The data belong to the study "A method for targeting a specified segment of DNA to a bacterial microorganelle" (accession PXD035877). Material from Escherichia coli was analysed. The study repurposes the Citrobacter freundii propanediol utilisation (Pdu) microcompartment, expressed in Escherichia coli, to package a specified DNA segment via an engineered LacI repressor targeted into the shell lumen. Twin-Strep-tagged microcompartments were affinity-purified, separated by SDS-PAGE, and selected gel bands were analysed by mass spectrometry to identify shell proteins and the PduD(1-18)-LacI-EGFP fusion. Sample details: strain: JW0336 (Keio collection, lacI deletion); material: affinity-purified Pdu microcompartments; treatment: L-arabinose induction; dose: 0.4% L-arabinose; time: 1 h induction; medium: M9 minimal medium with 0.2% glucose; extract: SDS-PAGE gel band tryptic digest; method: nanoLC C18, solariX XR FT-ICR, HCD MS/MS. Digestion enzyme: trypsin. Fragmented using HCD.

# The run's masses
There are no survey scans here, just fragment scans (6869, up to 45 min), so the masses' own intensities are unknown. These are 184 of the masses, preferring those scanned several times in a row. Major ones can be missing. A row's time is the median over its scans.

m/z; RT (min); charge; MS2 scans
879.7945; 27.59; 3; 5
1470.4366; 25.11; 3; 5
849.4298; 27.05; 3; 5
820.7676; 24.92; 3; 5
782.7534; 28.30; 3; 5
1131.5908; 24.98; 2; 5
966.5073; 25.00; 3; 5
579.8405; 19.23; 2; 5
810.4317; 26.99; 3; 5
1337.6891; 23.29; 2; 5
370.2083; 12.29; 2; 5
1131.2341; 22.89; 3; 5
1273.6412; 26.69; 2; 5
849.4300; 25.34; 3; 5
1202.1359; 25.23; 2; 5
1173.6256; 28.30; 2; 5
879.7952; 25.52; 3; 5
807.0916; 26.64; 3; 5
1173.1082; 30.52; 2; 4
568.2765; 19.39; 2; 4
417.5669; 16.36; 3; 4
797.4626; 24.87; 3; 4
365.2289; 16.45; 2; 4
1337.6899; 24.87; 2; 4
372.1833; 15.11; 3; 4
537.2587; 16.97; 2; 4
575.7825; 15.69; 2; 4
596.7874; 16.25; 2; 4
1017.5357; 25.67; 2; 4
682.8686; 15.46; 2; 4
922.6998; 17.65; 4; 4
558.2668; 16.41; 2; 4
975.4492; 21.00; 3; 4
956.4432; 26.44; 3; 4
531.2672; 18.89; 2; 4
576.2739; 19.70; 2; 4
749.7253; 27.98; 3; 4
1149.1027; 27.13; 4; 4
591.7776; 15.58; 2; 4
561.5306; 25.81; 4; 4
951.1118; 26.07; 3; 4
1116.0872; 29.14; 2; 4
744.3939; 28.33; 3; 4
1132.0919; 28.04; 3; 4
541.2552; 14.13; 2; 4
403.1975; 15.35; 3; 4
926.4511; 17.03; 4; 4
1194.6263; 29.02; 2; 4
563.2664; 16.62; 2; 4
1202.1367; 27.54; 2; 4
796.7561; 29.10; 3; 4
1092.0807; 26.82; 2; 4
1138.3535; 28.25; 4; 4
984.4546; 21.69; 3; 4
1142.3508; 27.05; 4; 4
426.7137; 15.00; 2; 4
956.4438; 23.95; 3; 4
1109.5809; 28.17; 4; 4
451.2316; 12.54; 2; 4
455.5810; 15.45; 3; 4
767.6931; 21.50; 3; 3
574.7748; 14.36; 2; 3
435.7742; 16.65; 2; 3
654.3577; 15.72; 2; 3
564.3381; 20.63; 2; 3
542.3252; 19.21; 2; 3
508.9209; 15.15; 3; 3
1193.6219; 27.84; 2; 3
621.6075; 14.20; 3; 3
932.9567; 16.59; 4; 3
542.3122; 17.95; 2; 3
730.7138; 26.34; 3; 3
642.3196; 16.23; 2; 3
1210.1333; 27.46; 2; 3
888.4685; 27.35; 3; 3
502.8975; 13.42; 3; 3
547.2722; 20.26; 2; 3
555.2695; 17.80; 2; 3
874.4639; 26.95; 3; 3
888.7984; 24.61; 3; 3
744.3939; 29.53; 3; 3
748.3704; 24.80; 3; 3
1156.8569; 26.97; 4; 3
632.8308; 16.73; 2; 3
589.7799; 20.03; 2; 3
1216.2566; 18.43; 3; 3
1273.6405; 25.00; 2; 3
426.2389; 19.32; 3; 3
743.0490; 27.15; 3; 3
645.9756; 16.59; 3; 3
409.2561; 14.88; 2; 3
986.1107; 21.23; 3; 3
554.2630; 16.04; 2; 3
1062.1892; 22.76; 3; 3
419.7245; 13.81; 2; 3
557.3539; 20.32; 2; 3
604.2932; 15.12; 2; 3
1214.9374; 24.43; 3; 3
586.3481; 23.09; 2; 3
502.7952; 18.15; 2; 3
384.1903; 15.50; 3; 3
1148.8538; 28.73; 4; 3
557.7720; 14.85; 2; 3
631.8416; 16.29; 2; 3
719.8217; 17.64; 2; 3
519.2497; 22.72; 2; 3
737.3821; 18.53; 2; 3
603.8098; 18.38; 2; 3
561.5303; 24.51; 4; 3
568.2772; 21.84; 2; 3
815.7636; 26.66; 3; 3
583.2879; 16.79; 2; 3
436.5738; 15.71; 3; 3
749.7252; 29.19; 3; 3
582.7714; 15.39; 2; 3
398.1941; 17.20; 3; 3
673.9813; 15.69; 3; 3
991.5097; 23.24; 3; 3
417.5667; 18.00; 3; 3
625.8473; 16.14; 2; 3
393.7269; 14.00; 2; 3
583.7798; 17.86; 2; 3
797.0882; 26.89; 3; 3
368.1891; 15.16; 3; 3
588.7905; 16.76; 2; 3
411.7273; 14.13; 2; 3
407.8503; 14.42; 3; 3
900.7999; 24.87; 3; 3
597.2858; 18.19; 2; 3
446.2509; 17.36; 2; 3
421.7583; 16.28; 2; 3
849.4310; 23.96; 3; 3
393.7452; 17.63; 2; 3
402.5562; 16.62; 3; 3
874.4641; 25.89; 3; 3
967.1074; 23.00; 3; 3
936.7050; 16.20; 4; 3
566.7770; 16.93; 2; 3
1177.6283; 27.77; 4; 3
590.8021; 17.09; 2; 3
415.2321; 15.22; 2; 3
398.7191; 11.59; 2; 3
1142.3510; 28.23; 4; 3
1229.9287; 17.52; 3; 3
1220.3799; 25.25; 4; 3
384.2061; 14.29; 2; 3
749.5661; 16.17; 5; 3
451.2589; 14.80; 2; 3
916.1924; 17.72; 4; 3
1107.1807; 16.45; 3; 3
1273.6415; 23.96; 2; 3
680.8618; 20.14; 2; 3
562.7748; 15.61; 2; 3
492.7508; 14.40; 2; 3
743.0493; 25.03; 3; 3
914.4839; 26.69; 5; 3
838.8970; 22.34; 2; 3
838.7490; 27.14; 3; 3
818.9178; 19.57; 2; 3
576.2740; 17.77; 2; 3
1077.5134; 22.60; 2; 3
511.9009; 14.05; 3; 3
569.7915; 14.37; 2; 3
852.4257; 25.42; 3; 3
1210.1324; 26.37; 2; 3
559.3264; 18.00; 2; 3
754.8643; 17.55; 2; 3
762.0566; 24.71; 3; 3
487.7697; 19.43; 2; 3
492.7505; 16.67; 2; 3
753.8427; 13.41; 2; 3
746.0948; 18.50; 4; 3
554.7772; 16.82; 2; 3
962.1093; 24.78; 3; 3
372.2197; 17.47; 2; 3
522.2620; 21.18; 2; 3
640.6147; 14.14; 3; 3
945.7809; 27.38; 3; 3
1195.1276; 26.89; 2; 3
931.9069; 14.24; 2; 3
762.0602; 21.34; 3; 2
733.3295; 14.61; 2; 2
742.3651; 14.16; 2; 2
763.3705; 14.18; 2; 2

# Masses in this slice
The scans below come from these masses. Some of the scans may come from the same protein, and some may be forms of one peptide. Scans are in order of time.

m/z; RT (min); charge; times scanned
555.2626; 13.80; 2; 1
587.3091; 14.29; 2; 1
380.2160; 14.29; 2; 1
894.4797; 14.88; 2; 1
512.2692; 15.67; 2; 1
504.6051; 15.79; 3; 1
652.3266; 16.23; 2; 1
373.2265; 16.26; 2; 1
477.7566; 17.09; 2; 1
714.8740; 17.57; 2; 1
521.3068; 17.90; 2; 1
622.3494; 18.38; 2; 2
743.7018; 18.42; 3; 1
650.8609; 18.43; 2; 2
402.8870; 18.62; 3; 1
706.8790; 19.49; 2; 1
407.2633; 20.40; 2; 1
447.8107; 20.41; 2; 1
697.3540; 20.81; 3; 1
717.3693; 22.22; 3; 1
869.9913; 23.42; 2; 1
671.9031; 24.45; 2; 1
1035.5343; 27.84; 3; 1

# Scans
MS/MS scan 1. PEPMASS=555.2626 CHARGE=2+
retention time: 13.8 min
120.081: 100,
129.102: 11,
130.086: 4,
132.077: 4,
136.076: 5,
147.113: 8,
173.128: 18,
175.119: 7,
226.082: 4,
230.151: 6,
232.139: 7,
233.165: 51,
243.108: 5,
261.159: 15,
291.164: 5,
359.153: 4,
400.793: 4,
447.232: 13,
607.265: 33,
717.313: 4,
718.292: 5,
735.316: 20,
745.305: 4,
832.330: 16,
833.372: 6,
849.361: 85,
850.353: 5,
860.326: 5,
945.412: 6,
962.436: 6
Interpretation: FLNQC(cam)SQGR
Match confidence: near certain, 99%
Not ruled out: none found
Protein: Disulfide bond formation protein B (dsbB, P0A6M3)
Matched peaks: immonium F at 120.08, y(1) at 175.12, y(2) at 232.14, a(2) at 233.17, internal-NQ at 243.11, b(2) at 261.16, y(6)-H2O²⁺ at 359.15, y(4) at 447.23, y(5) at 607.27, y(6)-H2O at 717.31, y(6)-NH3 at 718.29, y(6) at 735.32, y(7)-NH3 at 832.33, y(7) at 849.36, y(8)-NH3 at 945.41, y(8) at 962.44

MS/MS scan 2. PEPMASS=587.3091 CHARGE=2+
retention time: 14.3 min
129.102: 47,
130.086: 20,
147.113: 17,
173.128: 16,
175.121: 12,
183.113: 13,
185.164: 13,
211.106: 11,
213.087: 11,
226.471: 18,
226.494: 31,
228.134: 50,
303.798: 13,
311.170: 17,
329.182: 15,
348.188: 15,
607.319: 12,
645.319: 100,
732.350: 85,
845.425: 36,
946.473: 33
Interpretation: LNTLSPAE(cam)GSK
Match confidence: long shot, 30%
Not ruled out: none found
Protein: Large ribosomal subunit protein uL15 (rplO, P02413), if the peptide is right
Matched peaks: y(1)-H2O at 129.10, y(1)-NH3 at 130.09, y(1) at 147.11, b(2)-NH3 at 211.11, b(2) at 228.13, b(3)-H2O at 311.17, b(3) at 329.18, y(6) at 645.32, y(7) at 732.35

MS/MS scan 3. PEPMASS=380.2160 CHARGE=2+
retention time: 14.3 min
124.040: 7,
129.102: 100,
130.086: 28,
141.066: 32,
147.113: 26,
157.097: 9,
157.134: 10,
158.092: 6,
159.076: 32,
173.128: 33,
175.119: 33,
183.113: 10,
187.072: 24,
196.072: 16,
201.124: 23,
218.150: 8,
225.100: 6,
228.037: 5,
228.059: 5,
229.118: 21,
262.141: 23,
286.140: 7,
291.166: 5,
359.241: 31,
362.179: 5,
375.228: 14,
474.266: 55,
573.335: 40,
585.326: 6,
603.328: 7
Interpretation: GVEVIDK
Match confidence: very likely, 85%
Not ruled out: none found
Protein: Ribose-5-phosphate isomerase B (rpiB, P37351)
Matched peaks: a(2) at 129.10, y(1)-NH3 at 130.09, y(1) at 147.11, b(2) at 157.10, y(2) at 262.14, b(3) at 286.14, y(3) at 375.23, y(5)-H2O at 585.33, y(5) at 603.33

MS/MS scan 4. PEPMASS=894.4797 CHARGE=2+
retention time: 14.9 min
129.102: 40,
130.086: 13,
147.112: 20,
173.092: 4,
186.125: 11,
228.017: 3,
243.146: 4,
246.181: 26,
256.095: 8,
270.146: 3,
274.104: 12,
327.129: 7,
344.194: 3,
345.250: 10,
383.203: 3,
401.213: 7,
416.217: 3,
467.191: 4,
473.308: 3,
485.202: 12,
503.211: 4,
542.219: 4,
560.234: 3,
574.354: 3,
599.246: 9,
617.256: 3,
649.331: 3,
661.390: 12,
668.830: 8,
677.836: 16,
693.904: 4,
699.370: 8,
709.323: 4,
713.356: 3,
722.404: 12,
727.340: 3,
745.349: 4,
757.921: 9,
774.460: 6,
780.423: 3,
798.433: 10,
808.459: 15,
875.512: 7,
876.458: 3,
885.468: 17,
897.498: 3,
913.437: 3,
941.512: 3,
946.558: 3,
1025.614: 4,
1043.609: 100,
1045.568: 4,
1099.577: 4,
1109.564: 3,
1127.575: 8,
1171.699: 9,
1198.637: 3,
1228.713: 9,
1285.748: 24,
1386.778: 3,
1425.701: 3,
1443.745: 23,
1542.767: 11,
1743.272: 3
Interpretation: GDTAGTGGKPATLSTGAVVK
Match confidence: near certain, 99%
Not ruled out: none found
Protein: Elongation factor P (efp, P0A6N6)
Matched peaks: y(1)-H2O at 129.10, y(1)-NH3 at 130.09, y(1) at 147.11, internal-TA at 173.09, internal-GK at 186.13, internal-GGK at 243.15, y(2) at 246.18, b(3)-H2O at 256.10, internal-PAT at 270.15, b(3) at 274.10, b(4)-H2O at 327.13, internal-TGGK at 344.19, y(3) at 345.25, y(5) at 473.31, b(6)-H2O at 485.20, b(6) at 503.21, b(7)-H2O at 542.22, b(7) at 560.23, y(6) at 574.35, b(8)-H2O at 599.25, b(8) at 617.26, b(15)-H2O²⁺ at 649.33, y(7) at 661.39, b(16)-H2O²⁺ at 677.84, y(15)²⁺ at 693.90, b(17)-H2O²⁺ at 713.36, y(16)²⁺ at 722.40, b(9)-H2O at 727.34, b(9) at 745.35, y(17)²⁺ at 757.92, y(8) at 774.46, y(18)²⁺ at 808.46, y(9) at 875.51, p-H2O²⁺ at 885.47, b(11) at 913.44, y(10) at 946.56, y(11)-H2O at 1025.61, y(11) at 1043.61, a(13) at 1099.58, b(13)-H2O at 1109.56, b(13) at 1127.58, y(12) at 1171.70, y(13) at 1228.71, y(14) at 1285.75, y(15) at 1386.78, b(17)-H2O at 1425.70, b(18) at 1542.77

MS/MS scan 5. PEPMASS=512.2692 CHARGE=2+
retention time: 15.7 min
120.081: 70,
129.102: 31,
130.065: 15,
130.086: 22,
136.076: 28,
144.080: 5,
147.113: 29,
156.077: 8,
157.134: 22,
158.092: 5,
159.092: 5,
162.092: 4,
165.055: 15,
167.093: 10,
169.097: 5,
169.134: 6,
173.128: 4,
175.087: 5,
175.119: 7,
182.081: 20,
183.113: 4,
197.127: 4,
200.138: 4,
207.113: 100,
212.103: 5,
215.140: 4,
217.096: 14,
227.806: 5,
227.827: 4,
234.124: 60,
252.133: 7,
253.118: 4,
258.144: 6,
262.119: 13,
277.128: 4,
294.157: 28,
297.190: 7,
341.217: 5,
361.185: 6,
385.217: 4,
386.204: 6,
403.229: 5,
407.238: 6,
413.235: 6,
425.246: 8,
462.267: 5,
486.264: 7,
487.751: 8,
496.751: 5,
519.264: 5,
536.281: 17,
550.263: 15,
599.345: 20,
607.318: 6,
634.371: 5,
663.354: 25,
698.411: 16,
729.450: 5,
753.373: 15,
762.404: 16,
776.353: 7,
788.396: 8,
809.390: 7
Interpretation: NFVLM(ox)QQK
Match confidence: near certain, 99%
Not ruled out: none found
Protein: UPF0716 protein FxsA (fxsA, P37147)
Matched peaks: immonium F at 120.08, y(1)-H2O at 129.10, y(1)-NH3 at 130.09, y(1) at 147.11, a(2) at 234.12, y(2)-NH3 at 258.14, b(2) at 262.12, b(3) at 361.19, y(3)-H2O at 385.22, y(3)-NH3 at 386.20, y(3) at 403.23, y(4)-CH4SO at 486.26, y(4) at 550.26, y(5)-CH4SO at 599.35, y(5) at 663.35, y(6) at 762.40

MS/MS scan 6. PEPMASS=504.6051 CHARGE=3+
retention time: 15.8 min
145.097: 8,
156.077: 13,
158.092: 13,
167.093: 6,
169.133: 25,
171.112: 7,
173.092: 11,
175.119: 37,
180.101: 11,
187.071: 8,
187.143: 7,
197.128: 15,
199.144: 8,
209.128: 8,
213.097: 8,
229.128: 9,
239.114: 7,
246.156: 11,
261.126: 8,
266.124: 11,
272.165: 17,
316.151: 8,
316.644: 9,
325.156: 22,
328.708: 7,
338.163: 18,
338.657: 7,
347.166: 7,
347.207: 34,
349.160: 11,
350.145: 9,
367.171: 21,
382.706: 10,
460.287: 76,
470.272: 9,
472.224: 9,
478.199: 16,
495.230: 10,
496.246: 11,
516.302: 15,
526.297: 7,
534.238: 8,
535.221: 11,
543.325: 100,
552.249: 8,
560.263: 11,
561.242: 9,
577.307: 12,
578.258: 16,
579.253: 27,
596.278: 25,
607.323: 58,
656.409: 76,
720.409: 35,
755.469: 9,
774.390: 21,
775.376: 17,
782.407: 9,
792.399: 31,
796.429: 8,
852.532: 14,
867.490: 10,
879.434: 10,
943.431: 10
Interpretation: QTHQTPVIM(ox)LTAR
Match confidence: near certain, 99%
Not ruled out: none found
Protein: Transcriptional regulatory protein CpxR (cpxR, P0AE89)
Matched peaks: internal-TA-CO at 145.10, y(1)-NH3 at 158.09, internal-PV-CO at 169.13, internal-TA at 173.09, y(1) at 175.12, internal-PV at 197.13, y(2)-NH3 at 229.13, b(4)-H2O²⁺ at 239.11, y(2) at 246.16, internal-IM(ox) at 261.13, internal-HQ at 266.12, b(6)-H2O²⁺ at 338.16, b(6)-NH3²⁺ at 338.66, b(6)²⁺ at 347.17, y(3) at 347.21, b(3)-H2O at 349.16, b(3)-NH3 at 350.15, b(3) at 367.17, y(4) at 460.29, b(4)-NH3 at 478.20, b(4) at 495.23, y(5)-CH4SO at 543.33, b(5)-NH3 at 579.25, b(5) at 596.28, y(5) at 607.32, y(6)-CH4SO at 656.41, y(6) at 720.41, b(7)-H2O at 774.39, b(7)-NH3 at 775.38, b(7) at 792.40, y(8)-CH4SO at 852.53

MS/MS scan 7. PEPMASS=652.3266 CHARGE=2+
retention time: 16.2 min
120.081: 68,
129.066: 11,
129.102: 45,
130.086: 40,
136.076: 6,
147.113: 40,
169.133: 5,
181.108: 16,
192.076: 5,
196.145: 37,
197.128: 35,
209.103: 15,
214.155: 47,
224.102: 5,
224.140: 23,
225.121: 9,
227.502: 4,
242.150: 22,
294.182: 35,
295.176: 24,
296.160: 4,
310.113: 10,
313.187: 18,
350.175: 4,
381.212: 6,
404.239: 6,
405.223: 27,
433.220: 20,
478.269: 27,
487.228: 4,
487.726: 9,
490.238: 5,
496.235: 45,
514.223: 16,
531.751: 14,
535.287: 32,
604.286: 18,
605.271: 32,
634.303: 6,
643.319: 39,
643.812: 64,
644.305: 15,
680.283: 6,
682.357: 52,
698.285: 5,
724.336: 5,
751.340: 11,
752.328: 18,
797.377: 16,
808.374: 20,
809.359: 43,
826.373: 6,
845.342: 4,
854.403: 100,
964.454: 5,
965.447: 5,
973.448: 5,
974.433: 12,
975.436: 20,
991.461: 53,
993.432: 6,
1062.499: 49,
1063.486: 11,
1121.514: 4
Interpretation: QLAHGDFGPSFK
Match confidence: near certain, 99%
Not ruled out: none found
Protein: Oligopeptide transport system permease protein OppB (oppB, P0AFH4)
Matched peaks: immonium F at 120.08, y(1)-H2O at 129.10, y(1)-NH3 at 130.09, y(1) at 147.11, internal-AH-CO at 181.11, internal-AH at 209.10, a(2) at 214.16, b(2)-H2O at 224.14, b(2)-NH3 at 225.12, b(2) at 242.15, y(2) at 294.18, b(3)-H2O at 295.18, b(3)-NH3 at 296.16, internal-HGD at 310.11, b(3) at 313.19, y(3) at 381.21, b(4)-NH3 at 433.22, y(4) at 478.27, y(9)-H2O²⁺ at 487.23, y(9)-NH3²⁺ at 487.73, b(5)-NH3 at 490.24, y(9)²⁺ at 496.24, y(10)²⁺ at 531.75, y(5) at 535.29, b(6)-H2O at 604.29, b(6)-NH3 at 605.27, p-H2O²⁺ at 643.32, p-NH3²⁺ at 643.81, y(6) at 682.36, b(7)-NH3 at 752.33, y(7) at 797.38, b(8)-H2O at 808.37, b(8)-NH3 at 809.36, y(8) at 854.40, y(9)-H2O at 973.45, y(9)-NH3 at 974.43, y(9) at 991.46, b(10)-NH3 at 993.43, y(10) at 1062.50

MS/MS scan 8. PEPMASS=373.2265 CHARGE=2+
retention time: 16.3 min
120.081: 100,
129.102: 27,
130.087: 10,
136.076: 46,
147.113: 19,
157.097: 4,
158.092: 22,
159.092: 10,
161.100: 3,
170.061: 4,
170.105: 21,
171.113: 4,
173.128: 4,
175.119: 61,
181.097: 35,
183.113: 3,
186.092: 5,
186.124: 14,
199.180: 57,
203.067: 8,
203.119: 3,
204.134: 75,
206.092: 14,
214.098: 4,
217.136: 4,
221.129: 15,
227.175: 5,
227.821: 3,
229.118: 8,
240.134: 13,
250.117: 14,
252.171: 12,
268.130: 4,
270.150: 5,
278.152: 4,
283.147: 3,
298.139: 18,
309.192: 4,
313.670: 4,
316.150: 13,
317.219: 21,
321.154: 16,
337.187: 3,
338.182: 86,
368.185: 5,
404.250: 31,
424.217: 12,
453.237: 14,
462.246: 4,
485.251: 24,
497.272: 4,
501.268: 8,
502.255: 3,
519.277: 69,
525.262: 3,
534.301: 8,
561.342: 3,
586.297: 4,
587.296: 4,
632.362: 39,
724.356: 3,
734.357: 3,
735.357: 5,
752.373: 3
Interpretation: LLDSLGK
Match confidence: near certain, 99%
Not ruled out: none found
Protein: Metalloprotease PmbA (pmbA, P0AFK1) (or a close relative)
Matched peaks: y(1)-H2O at 129.10, y(1)-NH3 at 130.09, y(1) at 147.11, y(2)-H2O at 186.12, a(2) at 199.18, y(2) at 204.13, b(2) at 227.18, internal-LDS-H2O at 298.14, internal-LDS at 316.15, y(3) at 317.22, y(4) at 404.25, y(5)-H2O at 501.27, y(5)-NH3 at 502.26, y(5) at 519.28, y(6) at 632.36

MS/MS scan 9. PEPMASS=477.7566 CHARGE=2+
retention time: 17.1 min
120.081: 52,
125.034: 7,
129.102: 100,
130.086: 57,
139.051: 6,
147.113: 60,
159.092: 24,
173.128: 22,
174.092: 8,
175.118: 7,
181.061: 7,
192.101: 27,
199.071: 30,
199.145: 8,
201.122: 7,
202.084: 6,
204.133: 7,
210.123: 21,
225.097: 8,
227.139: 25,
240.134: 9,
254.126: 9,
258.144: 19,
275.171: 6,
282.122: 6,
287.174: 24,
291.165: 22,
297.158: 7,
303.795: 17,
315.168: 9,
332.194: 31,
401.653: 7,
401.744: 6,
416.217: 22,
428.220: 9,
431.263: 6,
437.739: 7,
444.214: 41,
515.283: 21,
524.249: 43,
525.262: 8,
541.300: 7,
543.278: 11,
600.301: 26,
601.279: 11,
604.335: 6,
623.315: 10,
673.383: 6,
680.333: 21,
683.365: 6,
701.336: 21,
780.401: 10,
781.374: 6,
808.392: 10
Interpretation: KQ(deam)LDHGQK
Match confidence: very likely, 95%
Not ruled out: none found
Protein: ATP synthase subunit alpha (atpA, P0ABB2)
Matched peaks: y(1)-H2O at 129.10, y(1)-NH3 at 130.09, y(1) at 147.11, b(2)-H2O at 240.13, b(2) at 258.14, y(2) at 275.17, y(3)-NH3 at 315.17, y(3) at 332.19, b(5) at 623.32, b(6) at 680.33, a(7) at 780.40, b(7) at 808.39

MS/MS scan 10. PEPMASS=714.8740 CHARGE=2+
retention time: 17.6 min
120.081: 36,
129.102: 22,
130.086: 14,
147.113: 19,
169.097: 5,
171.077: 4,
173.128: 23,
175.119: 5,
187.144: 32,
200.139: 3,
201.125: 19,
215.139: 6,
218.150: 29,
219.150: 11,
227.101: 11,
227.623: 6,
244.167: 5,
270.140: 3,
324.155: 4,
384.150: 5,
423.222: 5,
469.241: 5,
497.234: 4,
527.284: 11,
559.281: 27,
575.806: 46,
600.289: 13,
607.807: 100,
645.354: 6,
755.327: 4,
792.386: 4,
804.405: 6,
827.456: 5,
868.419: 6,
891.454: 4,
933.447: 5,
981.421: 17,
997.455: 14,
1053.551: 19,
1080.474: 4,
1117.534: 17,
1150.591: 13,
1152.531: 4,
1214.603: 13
Interpretation: TLPPEVM(ox)ANIEAK
Match confidence: near certain, 99%
Not ruled out: none found
Protein: Oligopeptide transport system permease protein OppB (oppB, P0AFH4)
Matched peaks: y(1)-H2O at 129.10, y(1)-NH3 at 130.09, y(1) at 147.11, a(2) at 187.14, y(2)-H2O at 200.14, y(2)-NH3 at 201.13, b(2) at 215.14, y(2) at 218.15, internal-PE at 227.10, internal-PPE at 324.16, internal-PPEV at 423.22, y(10)-CH4SO²⁺ at 527.28, y(10)²⁺ at 559.28, y(11)-CH4SO²⁺ at 575.81, y(11)²⁺ at 607.81, y(6) at 645.35, y(7) at 792.39, y(8)-CH4SO at 827.46, y(8) at 891.45, y(10)-CH4SO at 1053.55, y(11) at 1214.60

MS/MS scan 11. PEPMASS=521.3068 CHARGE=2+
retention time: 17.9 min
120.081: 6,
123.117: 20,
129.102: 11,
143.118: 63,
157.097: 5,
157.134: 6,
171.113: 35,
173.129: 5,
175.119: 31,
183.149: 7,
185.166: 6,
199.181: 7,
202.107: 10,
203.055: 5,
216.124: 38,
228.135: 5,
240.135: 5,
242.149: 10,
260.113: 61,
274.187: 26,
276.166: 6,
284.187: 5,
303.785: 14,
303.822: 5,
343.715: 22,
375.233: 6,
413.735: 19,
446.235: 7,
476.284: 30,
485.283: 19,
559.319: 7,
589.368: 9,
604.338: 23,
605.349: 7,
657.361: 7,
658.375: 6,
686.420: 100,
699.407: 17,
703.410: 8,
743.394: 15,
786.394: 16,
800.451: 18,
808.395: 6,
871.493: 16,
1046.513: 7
Interpretation: GLANPLTVTR
Match confidence: near certain, 99%
Not ruled out: none found
Protein: Aminodeoxychorismate synthase component 2 (pabA, P00903)
Matched peaks: a(2) at 143.12, b(2) at 171.11, y(1) at 175.12, b(3) at 242.15, y(2) at 276.17, y(6)²⁺ at 343.72, y(3) at 375.23, y(4) at 476.28, y(5) at 589.37, y(6) at 686.42, y(7) at 800.45, y(8) at 871.49

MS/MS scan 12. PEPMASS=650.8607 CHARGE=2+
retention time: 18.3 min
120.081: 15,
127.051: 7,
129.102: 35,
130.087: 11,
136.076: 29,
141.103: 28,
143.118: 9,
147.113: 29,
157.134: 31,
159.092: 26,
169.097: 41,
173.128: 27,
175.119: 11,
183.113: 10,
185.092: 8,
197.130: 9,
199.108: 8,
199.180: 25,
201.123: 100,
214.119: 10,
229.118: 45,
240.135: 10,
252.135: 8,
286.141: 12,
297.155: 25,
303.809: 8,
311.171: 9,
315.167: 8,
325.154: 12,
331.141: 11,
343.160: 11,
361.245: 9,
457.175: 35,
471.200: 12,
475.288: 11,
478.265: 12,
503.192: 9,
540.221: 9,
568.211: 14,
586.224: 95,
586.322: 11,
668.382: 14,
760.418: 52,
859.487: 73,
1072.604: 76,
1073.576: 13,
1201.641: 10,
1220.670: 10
Interpretation: VEGGVVD(cam)LNTLK
Match confidence: likely, 75%
Not ruled out: none found
Protein: Large ribosomal subunit protein uL15 (rplO, P02413), if the peptide is right
Matched peaks: y(1)-H2O at 129.10, y(1)-NH3 at 130.09, y(1) at 147.11, a(2) at 201.12, internal-GGV at 214.12, b(2) at 229.12, b(3) at 286.14, a(4) at 315.17, b(4)-H2O at 325.15, b(4) at 343.16, y(3) at 361.25, y(4) at 475.29, y(6) at 760.42, y(7) at 859.49, y(10) at 1072.60, y(11) at 1201.64

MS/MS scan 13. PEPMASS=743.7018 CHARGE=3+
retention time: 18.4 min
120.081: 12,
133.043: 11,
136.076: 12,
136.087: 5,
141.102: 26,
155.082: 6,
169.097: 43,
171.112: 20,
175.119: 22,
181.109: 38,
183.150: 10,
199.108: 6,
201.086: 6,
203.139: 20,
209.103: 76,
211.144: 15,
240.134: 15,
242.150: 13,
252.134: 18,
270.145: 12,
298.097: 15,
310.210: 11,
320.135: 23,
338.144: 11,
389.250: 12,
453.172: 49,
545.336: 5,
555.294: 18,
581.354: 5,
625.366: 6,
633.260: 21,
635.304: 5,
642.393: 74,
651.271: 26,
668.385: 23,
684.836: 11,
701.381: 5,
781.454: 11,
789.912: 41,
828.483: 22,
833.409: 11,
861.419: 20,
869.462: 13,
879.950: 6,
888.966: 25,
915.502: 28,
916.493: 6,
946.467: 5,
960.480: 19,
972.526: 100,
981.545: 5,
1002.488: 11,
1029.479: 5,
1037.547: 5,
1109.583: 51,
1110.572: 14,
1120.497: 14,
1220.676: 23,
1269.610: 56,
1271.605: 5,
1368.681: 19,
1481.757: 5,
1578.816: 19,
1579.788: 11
Interpretation: HAEDPTPLVC(cam)HGSWPGVITR
Match confidence: near certain, 99%
Not ruled out: none found
Protein: dITP/XTP pyrophosphatase (rdgB, P52061)
Matched peaks: immonium C(cam) at 133.04, internal-PG at 155.08, internal-PT-CO at 171.11, y(1) at 175.12, a(2) at 181.11, internal-PL-CO at 183.15, internal-PT at 199.11, internal-AE at 201.09, b(2) at 209.10, internal-PL at 211.14, internal-C(cam)H at 298.10, internal-PLV at 310.21, b(3)-H2O at 320.14, b(3) at 338.14, y(3) at 389.25, b(4) at 453.17, y(5) at 545.34, y(10)²⁺ at 555.29, y(6)-NH3 at 625.37, b(6)-H2O at 633.26, y(11)²⁺ at 635.30, y(6) at 642.39, b(6) at 651.27, y(12)²⁺ at 684.84, y(14)²⁺ at 789.91, y(7) at 828.48, a(8) at 833.41, b(8) at 861.42, y(16)-H2O²⁺ at 879.95, y(16)²⁺ at 888.97, y(8) at 915.50, y(17)²⁺ at 946.47, b(9) at 960.48, y(9) at 972.53, y(18)-NH3²⁺ at 1002.49, y(10) at 1109.58, b(10) at 1120.50, y(11) at 1269.61, y(12) at 1368.68, y(13) at 1481.76, y(14) at 1578.82

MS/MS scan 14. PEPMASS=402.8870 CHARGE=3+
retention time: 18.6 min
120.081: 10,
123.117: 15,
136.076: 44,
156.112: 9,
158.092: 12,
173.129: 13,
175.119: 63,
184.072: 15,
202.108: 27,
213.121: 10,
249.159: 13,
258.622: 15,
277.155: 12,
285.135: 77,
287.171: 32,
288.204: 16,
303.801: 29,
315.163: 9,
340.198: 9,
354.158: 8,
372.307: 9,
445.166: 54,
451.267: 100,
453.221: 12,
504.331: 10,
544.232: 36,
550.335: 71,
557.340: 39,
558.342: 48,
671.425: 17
Interpretation: FHC(cam)VLVYLR
Match confidence: near certain, 99%
Not ruled out: none found
Protein: dITP/XTP pyrophosphatase (rdgB, P52061)
Matched peaks: immonium F at 120.08, immonium Y at 136.08, y(1)-NH3 at 158.09, y(1) at 175.12, internal-YL-CO at 249.16, internal-YL at 277.16, b(2) at 285.14, y(2) at 288.20, b(3) at 445.17, y(3) at 451.27, b(4) at 544.23, y(4) at 550.34

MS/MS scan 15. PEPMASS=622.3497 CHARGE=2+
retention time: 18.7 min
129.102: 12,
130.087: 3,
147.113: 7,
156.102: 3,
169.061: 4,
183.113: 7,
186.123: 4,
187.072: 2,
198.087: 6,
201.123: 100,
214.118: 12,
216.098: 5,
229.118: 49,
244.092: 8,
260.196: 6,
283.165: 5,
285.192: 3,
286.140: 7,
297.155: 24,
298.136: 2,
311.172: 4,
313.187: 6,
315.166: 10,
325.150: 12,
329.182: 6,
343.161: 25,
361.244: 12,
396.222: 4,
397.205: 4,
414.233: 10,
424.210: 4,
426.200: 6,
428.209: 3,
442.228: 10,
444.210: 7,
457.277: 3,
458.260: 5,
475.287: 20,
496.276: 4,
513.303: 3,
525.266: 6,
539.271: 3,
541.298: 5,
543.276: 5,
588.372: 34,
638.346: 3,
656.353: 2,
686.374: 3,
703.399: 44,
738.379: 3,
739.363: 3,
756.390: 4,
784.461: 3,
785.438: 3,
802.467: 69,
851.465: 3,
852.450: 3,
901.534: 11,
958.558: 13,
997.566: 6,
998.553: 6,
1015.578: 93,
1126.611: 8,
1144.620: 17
Interpretation: VEGGVVDLNTLK
Match confidence: near certain, 99%
Not ruled out: none found
Protein: Large ribosomal subunit protein uL15 (rplO, P02413)
Matched peaks: y(1)-H2O at 129.10, y(1)-NH3 at 130.09, y(1) at 147.11, internal-EG-H2O at 169.06, internal-EG at 187.07, internal-NT-H2O at 198.09, a(2) at 201.12, internal-GGV at 214.12, internal-NT at 216.10, b(2) at 229.12, internal-EGG at 244.09, y(2) at 260.20, b(3) at 286.14, internal-LNT-H2O at 311.17, internal-GGVV at 313.19, a(4) at 315.17, b(4)-H2O at 325.15, internal-LNT at 329.18, b(4) at 343.16, y(3) at 361.24, a(5) at 414.23, b(5) at 442.23, internal-DLNT at 444.21, y(4)-H2O at 457.28, y(4)-NH3 at 458.26, y(4) at 475.29, a(6) at 513.30, b(6) at 541.30, y(5) at 588.37, y(6)-NH3 at 686.37, y(6) at 703.40, y(7)-H2O at 784.46, y(7)-NH3 at 785.44, y(7) at 802.47, y(8) at 901.53, y(9) at 958.56, y(10)-H2O at 997.57, y(10)-NH3 at 998.55, y(10) at 1015.58, y(11)-H2O at 1126.61, y(11) at 1144.62

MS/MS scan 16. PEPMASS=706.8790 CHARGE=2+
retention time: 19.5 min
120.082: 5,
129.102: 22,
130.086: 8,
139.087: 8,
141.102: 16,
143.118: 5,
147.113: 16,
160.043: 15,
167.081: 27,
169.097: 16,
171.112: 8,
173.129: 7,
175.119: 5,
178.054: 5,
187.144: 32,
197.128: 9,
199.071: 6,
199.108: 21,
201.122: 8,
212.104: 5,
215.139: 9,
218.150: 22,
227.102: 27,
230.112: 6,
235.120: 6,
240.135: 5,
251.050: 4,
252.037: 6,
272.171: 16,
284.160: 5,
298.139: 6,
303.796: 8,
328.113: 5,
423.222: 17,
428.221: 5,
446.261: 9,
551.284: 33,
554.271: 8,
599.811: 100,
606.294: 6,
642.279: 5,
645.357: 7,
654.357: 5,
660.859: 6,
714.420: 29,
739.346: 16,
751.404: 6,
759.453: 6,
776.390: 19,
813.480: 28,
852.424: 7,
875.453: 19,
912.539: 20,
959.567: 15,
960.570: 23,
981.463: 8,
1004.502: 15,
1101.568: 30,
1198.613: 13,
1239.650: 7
Relative to scan 10, the neutral mass is about 15.99 Da lighter. Recurring here: that scan's b(2), y(1), y(2) and y(6). Shifted by that mass, divided by the ion's charge: scan 10's y(7) to 776.39, y(10)²⁺ to 551.28, y(11) to 1198.61, y(11)²⁺ to 599.81.
Interpretation: TLPPEVMANIEAK
Match confidence: near certain, 99%
Not ruled out: none found
Protein: Oligopeptide transport system permease protein OppB (oppB, P0AFH4)
Matched peaks: y(1)-H2O at 129.10, y(1)-NH3 at 130.09, y(1) at 147.11, a(2) at 187.14, b(2)-H2O at 197.13, internal-PE-CO at 199.11, y(2)-NH3 at 201.12, b(2) at 215.14, y(2) at 218.15, internal-PE at 227.10, internal-PPEV at 423.22, y(10)²⁺ at 551.28, y(11)²⁺ at 599.81, y(6) at 645.36, y(7) at 776.39, y(9) at 1004.50, y(10) at 1101.57, y(11) at 1198.61

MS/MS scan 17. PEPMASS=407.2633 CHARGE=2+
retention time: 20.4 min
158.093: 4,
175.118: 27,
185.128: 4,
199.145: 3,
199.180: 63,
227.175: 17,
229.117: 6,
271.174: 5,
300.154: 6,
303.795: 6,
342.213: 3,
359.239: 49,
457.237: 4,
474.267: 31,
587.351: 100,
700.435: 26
Interpretation: LLLDALR
Match confidence: near certain, 99%
Not ruled out: none found
Protein: dITP/XTP pyrophosphatase (rdgB, P52061)
Matched peaks: y(1)-NH3 at 158.09, y(1) at 175.12, internal-AL at 185.13, a(2) at 199.18, b(2) at 227.18, internal-LD at 229.12, y(2)-NH3 at 271.17, internal-LDA at 300.15, y(3)-NH3 at 342.21, y(3) at 359.24, y(4)-NH3 at 457.24, y(4) at 474.27, y(5) at 587.35, y(6) at 700.44

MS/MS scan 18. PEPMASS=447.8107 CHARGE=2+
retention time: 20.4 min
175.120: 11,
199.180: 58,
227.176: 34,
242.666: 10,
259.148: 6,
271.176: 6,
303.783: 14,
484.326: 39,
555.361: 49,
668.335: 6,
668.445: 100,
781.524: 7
Interpretation: LLIAPVLR
Match confidence: near certain, 99%
Not ruled out: none found
Protein: Transcriptional regulator MraZ (mraZ, P65435)
Matched peaks: y(1) at 175.12, a(2) at 199.18, b(2) at 227.18, y(4)²⁺ at 242.67, y(2)-NH3 at 271.18, y(4) at 484.33, y(5) at 555.36, y(6) at 668.45, y(7) at 781.52

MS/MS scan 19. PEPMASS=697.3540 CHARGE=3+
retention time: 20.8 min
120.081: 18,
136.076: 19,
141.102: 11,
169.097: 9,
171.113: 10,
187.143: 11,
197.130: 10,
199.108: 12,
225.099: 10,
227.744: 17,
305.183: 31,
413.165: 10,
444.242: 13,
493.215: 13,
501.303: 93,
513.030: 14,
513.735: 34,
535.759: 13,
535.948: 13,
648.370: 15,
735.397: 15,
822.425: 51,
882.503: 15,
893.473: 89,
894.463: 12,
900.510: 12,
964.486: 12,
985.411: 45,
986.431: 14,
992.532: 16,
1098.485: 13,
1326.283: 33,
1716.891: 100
Interpretation: YKDYSVNDLVASSFPVSAK
Match confidence: very likely, 90%
Not ruled out: none found
Protein: Oligopeptide transport system permease protein OppB (oppB, P0AFH4)
Matched peaks: immonium F at 120.08, immonium Y at 136.08, internal-VA at 171.11, internal-PV at 197.13, y(3) at 305.18, b(8)²⁺ at 493.22, y(5) at 501.30, y(6) at 648.37, y(7) at 735.40, y(8) at 822.43, y(9) at 893.47, b(8) at 985.41, y(10) at 992.53

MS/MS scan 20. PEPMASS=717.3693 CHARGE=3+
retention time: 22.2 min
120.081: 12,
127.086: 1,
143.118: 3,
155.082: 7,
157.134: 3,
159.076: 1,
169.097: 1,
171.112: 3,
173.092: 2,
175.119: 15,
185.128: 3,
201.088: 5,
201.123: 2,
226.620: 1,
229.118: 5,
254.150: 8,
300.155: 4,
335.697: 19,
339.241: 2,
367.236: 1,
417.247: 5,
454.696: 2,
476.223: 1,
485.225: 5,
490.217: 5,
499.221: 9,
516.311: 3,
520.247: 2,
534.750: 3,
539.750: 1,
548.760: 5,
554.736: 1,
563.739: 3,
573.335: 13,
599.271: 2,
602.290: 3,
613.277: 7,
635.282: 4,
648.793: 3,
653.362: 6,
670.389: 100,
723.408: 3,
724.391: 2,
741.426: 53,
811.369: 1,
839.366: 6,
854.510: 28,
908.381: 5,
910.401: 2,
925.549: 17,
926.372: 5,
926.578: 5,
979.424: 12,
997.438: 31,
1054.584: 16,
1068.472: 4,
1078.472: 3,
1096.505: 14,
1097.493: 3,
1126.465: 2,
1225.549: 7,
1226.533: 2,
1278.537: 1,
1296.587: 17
Interpretation: GPLDHDGFSAVEAIAPGVIER
Match confidence: near certain, 99%
Not ruled out: none found
Protein: ATP synthase subunit alpha (atpA, P0ABB2)
Matched peaks: immonium F at 120.08, a(2) at 127.09, internal-AV-CO at 143.12, b(2) at 155.08, internal-AI-CO at 157.13, internal-SA at 159.08, internal-AP at 169.10, internal-AV at 171.11, internal-EA-CO at 173.09, y(1) at 175.12, internal-AI at 185.13, internal-EA at 201.09, internal-LD-CO at 201.12, internal-LD at 229.12, internal-PGV at 254.15, internal-AVE at 300.16, y(6)²⁺ at 335.70, internal-PGVI at 367.24, y(3) at 417.25, b(9)-H2O²⁺ at 454.70, b(10)-H2O²⁺ at 490.22, b(10)²⁺ at 499.22, y(4) at 516.31, b(5) at 520.25, b(11)-H2O²⁺ at 539.75, b(11)²⁺ at 548.76, y(5) at 573.34, b(12)²⁺ at 613.28, b(6) at 635.28, b(13)²⁺ at 648.79, y(6)-NH3 at 653.36, y(6) at 670.39, y(7)-H2O at 723.41, y(7)-NH3 at 724.39, y(7) at 741.43, a(8) at 811.37, b(8) at 839.37, y(8) at 854.51, b(9)-H2O at 908.38, y(9) at 925.55, b(10)-H2O at 979.42, b(10) at 997.44, y(10) at 1054.58, b(11) at 1096.51, b(12) at 1225.55, b(13) at 1296.59

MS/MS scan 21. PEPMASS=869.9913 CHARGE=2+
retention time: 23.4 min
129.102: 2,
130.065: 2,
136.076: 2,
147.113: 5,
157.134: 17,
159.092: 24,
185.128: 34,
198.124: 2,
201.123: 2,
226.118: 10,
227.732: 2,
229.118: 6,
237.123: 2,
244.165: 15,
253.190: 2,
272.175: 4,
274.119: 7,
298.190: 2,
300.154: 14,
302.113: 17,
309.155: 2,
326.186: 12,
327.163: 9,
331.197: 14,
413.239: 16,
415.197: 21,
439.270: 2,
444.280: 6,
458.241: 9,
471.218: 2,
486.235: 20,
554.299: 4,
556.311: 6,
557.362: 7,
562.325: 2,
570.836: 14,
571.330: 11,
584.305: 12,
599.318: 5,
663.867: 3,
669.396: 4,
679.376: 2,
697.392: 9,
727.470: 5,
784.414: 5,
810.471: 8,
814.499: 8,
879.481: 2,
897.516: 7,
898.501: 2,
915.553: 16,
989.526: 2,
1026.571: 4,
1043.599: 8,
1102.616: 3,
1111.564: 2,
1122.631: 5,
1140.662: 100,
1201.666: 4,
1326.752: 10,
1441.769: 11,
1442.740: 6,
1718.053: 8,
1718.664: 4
Interpretation: IAIDWPQTSGLILSPK
Match confidence: near certain, 99%
Not ruled out: none found
Protein: dTDP-4-dehydrorhamnose 3,5-epimerase (rfbC, P37745)
Matched peaks: y(1)-H2O at 129.10, y(1) at 147.11, a(2) at 157.13, immonium W at 159.09, b(2) at 185.13, internal-PQ-CO at 198.12, internal-LS at 201.12, internal-PQ at 226.12, internal-ID at 229.12, y(2) at 244.17, internal-DW-CO at 274.12, internal-AID at 300.15, internal-DW at 302.11, internal-PQT-H2O at 309.16, internal-PQT at 327.16, y(3) at 331.20, b(4) at 413.24, internal-IDW at 415.20, y(4) at 444.28, internal-PQTSG at 471.22, internal-AIDW at 486.24, y(5) at 557.36, y(11)-NH3²⁺ at 562.33, y(11)²⁺ at 570.84, internal-PQTSGL at 584.31, b(5) at 599.32, y(12)²⁺ at 663.87, y(7) at 727.47, y(8) at 814.50, y(9) at 915.55, y(10) at 1043.60, y(11) at 1140.66, y(12) at 1326.75, y(13) at 1441.77

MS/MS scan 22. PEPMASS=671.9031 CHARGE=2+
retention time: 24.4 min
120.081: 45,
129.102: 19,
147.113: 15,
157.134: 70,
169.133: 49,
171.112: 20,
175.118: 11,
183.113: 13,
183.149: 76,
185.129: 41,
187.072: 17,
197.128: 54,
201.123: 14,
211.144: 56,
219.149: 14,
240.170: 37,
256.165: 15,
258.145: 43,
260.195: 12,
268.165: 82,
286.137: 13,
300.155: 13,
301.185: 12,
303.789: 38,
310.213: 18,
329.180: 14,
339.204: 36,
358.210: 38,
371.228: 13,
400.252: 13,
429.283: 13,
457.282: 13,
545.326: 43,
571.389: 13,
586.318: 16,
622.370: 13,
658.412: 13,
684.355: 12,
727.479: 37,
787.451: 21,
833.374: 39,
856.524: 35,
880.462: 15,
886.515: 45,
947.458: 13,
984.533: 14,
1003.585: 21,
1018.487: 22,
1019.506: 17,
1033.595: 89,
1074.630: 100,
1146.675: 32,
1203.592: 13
Interpretation: VPLFVQ(deam)IGEVIK
Match confidence: near certain, 99%
Not ruled out: none found
Protein: Elongation factor P (efp, P0A6N6)
Matched peaks: immonium F at 120.08, y(1)-H2O at 129.10, y(1) at 147.11, a(2) at 169.13, b(2) at 197.13, y(2) at 260.20, internal-GEV at 286.14, internal-Q(deam)IG at 300.16, b(3) at 310.21, internal-PLF at 358.21, a(4) at 429.28, b(4) at 457.28, y(5) at 545.33, y(11)²⁺ at 622.37, y(6) at 658.41, y(7) at 787.45, y(8) at 886.52, b(9) at 984.53, y(9) at 1033.60, y(10) at 1146.68

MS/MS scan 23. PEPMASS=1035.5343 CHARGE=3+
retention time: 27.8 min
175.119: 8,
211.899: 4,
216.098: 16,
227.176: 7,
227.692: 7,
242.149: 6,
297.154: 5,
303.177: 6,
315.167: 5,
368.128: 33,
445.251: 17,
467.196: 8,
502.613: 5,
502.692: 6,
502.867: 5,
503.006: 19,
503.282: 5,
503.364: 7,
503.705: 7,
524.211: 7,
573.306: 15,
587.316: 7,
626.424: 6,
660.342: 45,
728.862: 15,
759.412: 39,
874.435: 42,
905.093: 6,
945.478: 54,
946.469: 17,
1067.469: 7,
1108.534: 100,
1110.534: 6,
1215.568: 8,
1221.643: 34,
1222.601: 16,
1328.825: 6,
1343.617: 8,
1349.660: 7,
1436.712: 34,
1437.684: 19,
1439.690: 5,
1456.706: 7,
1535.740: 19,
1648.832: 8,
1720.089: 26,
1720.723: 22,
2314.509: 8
Interpretation: GYM(ox)VGPNGPVNLQIIVSQLYADVSQGNVR
Match confidence: near certain, 99%
Not ruled out: none found
Protein: Uncharacterized lipoprotein YajG (yajG, P0ADA5)
Matched peaks: y(1) at 175.12, internal-SQ at 216.10, internal-II at 227.18, internal-LQ at 242.15, internal-VSQ-H2O at 297.15, internal-VSQ at 315.17, b(3) at 368.13, y(4) at 445.25, b(4) at 467.20, b(5) at 524.21, y(5) at 573.31, y(6) at 660.34, y(7) at 759.41, y(8) at 874.44, y(9) at 945.48, y(10) at 1108.53, b(12) at 1215.57, y(11) at 1221.64, b(13) at 1343.62, y(12) at 1349.66, y(13) at 1436.71, b(14)-NH3 at 1439.69, b(14) at 1456.71

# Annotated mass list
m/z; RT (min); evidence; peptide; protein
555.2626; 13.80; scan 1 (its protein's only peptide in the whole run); FLNQC(cam)SQGR; dsbB (rests on one peptide)
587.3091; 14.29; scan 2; LNTLSPAE(cam)GSK (only a guess); rplO, if the peptide is right
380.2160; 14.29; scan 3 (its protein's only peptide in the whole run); GVEVIDK; rpiB (rests on one peptide)
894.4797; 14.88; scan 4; GDTAGTGGKPATLSTGAVVK; efp
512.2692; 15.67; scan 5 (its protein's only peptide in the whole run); NFVLM(ox)QQK; fxsA (rests on one peptide)
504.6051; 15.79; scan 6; QTHQTPVIM(ox)LTAR; cpxR
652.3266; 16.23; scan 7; QLAHGDFGPSFK; oppB
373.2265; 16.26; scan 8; LLDSLGK; pmbA (or a close relative)
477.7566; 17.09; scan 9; KQ(deam)LDHGQK; atpA
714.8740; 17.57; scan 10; TLPPEVM(ox)ANIEAK; oppB
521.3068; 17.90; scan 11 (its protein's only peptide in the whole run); GLANPLTVTR; pabA (rests on one peptide)
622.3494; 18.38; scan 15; VEGGVVDLNTLK; rplO
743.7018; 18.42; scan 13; HAEDPTPLVC(cam)HGSWPGVITR; rdgB
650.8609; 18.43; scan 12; VEGGVVD(cam)LNTLK (uncertain); rplO, if the peptide is right
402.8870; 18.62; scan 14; FHC(cam)VLVYLR; rdgB
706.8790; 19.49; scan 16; TLPPEVMANIEAK; oppB
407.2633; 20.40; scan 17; LLLDALR; rdgB
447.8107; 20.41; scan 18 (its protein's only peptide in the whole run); LLIAPVLR; mraZ (rests on one peptide)
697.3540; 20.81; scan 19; YKDYSVNDLVASSFPVSAK; oppB
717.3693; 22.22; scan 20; GPLDHDGFSAVEAIAPGVIER; atpA
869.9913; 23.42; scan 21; IAIDWPQTSGLILSPK; rfbC
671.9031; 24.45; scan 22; VPLFVQ(deam)IGEVIK; efp
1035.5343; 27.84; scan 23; GYM(ox)VGPNGPVNLQIIVSQLYADVSQGNVR; yajG

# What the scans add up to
- Scans 4 and 22: 2 peptides of Elongation factor P (efp, P0A6N6). These scans cover residues 144-175 of its 188 residues.
- Scans 7, 10, 16 and 19: 3 peptides of Oligopeptide transport system permease protein OppB (oppB, P0AFH4). These scans cover residues 40-52 and 69-99 of its 306 residues.
- Scans 9 and 20: 2 peptides of ATP synthase subunit alpha (atpA, P0ABB2). These scans cover residues 119-139 and 419-426 of its 513 residues.
- Scans 13, 14 and 17: 3 peptides of dITP/XTP pyrophosphatase (rdgB, P52061). These scans cover residues 118-146 and 189-195 of its 197 residues.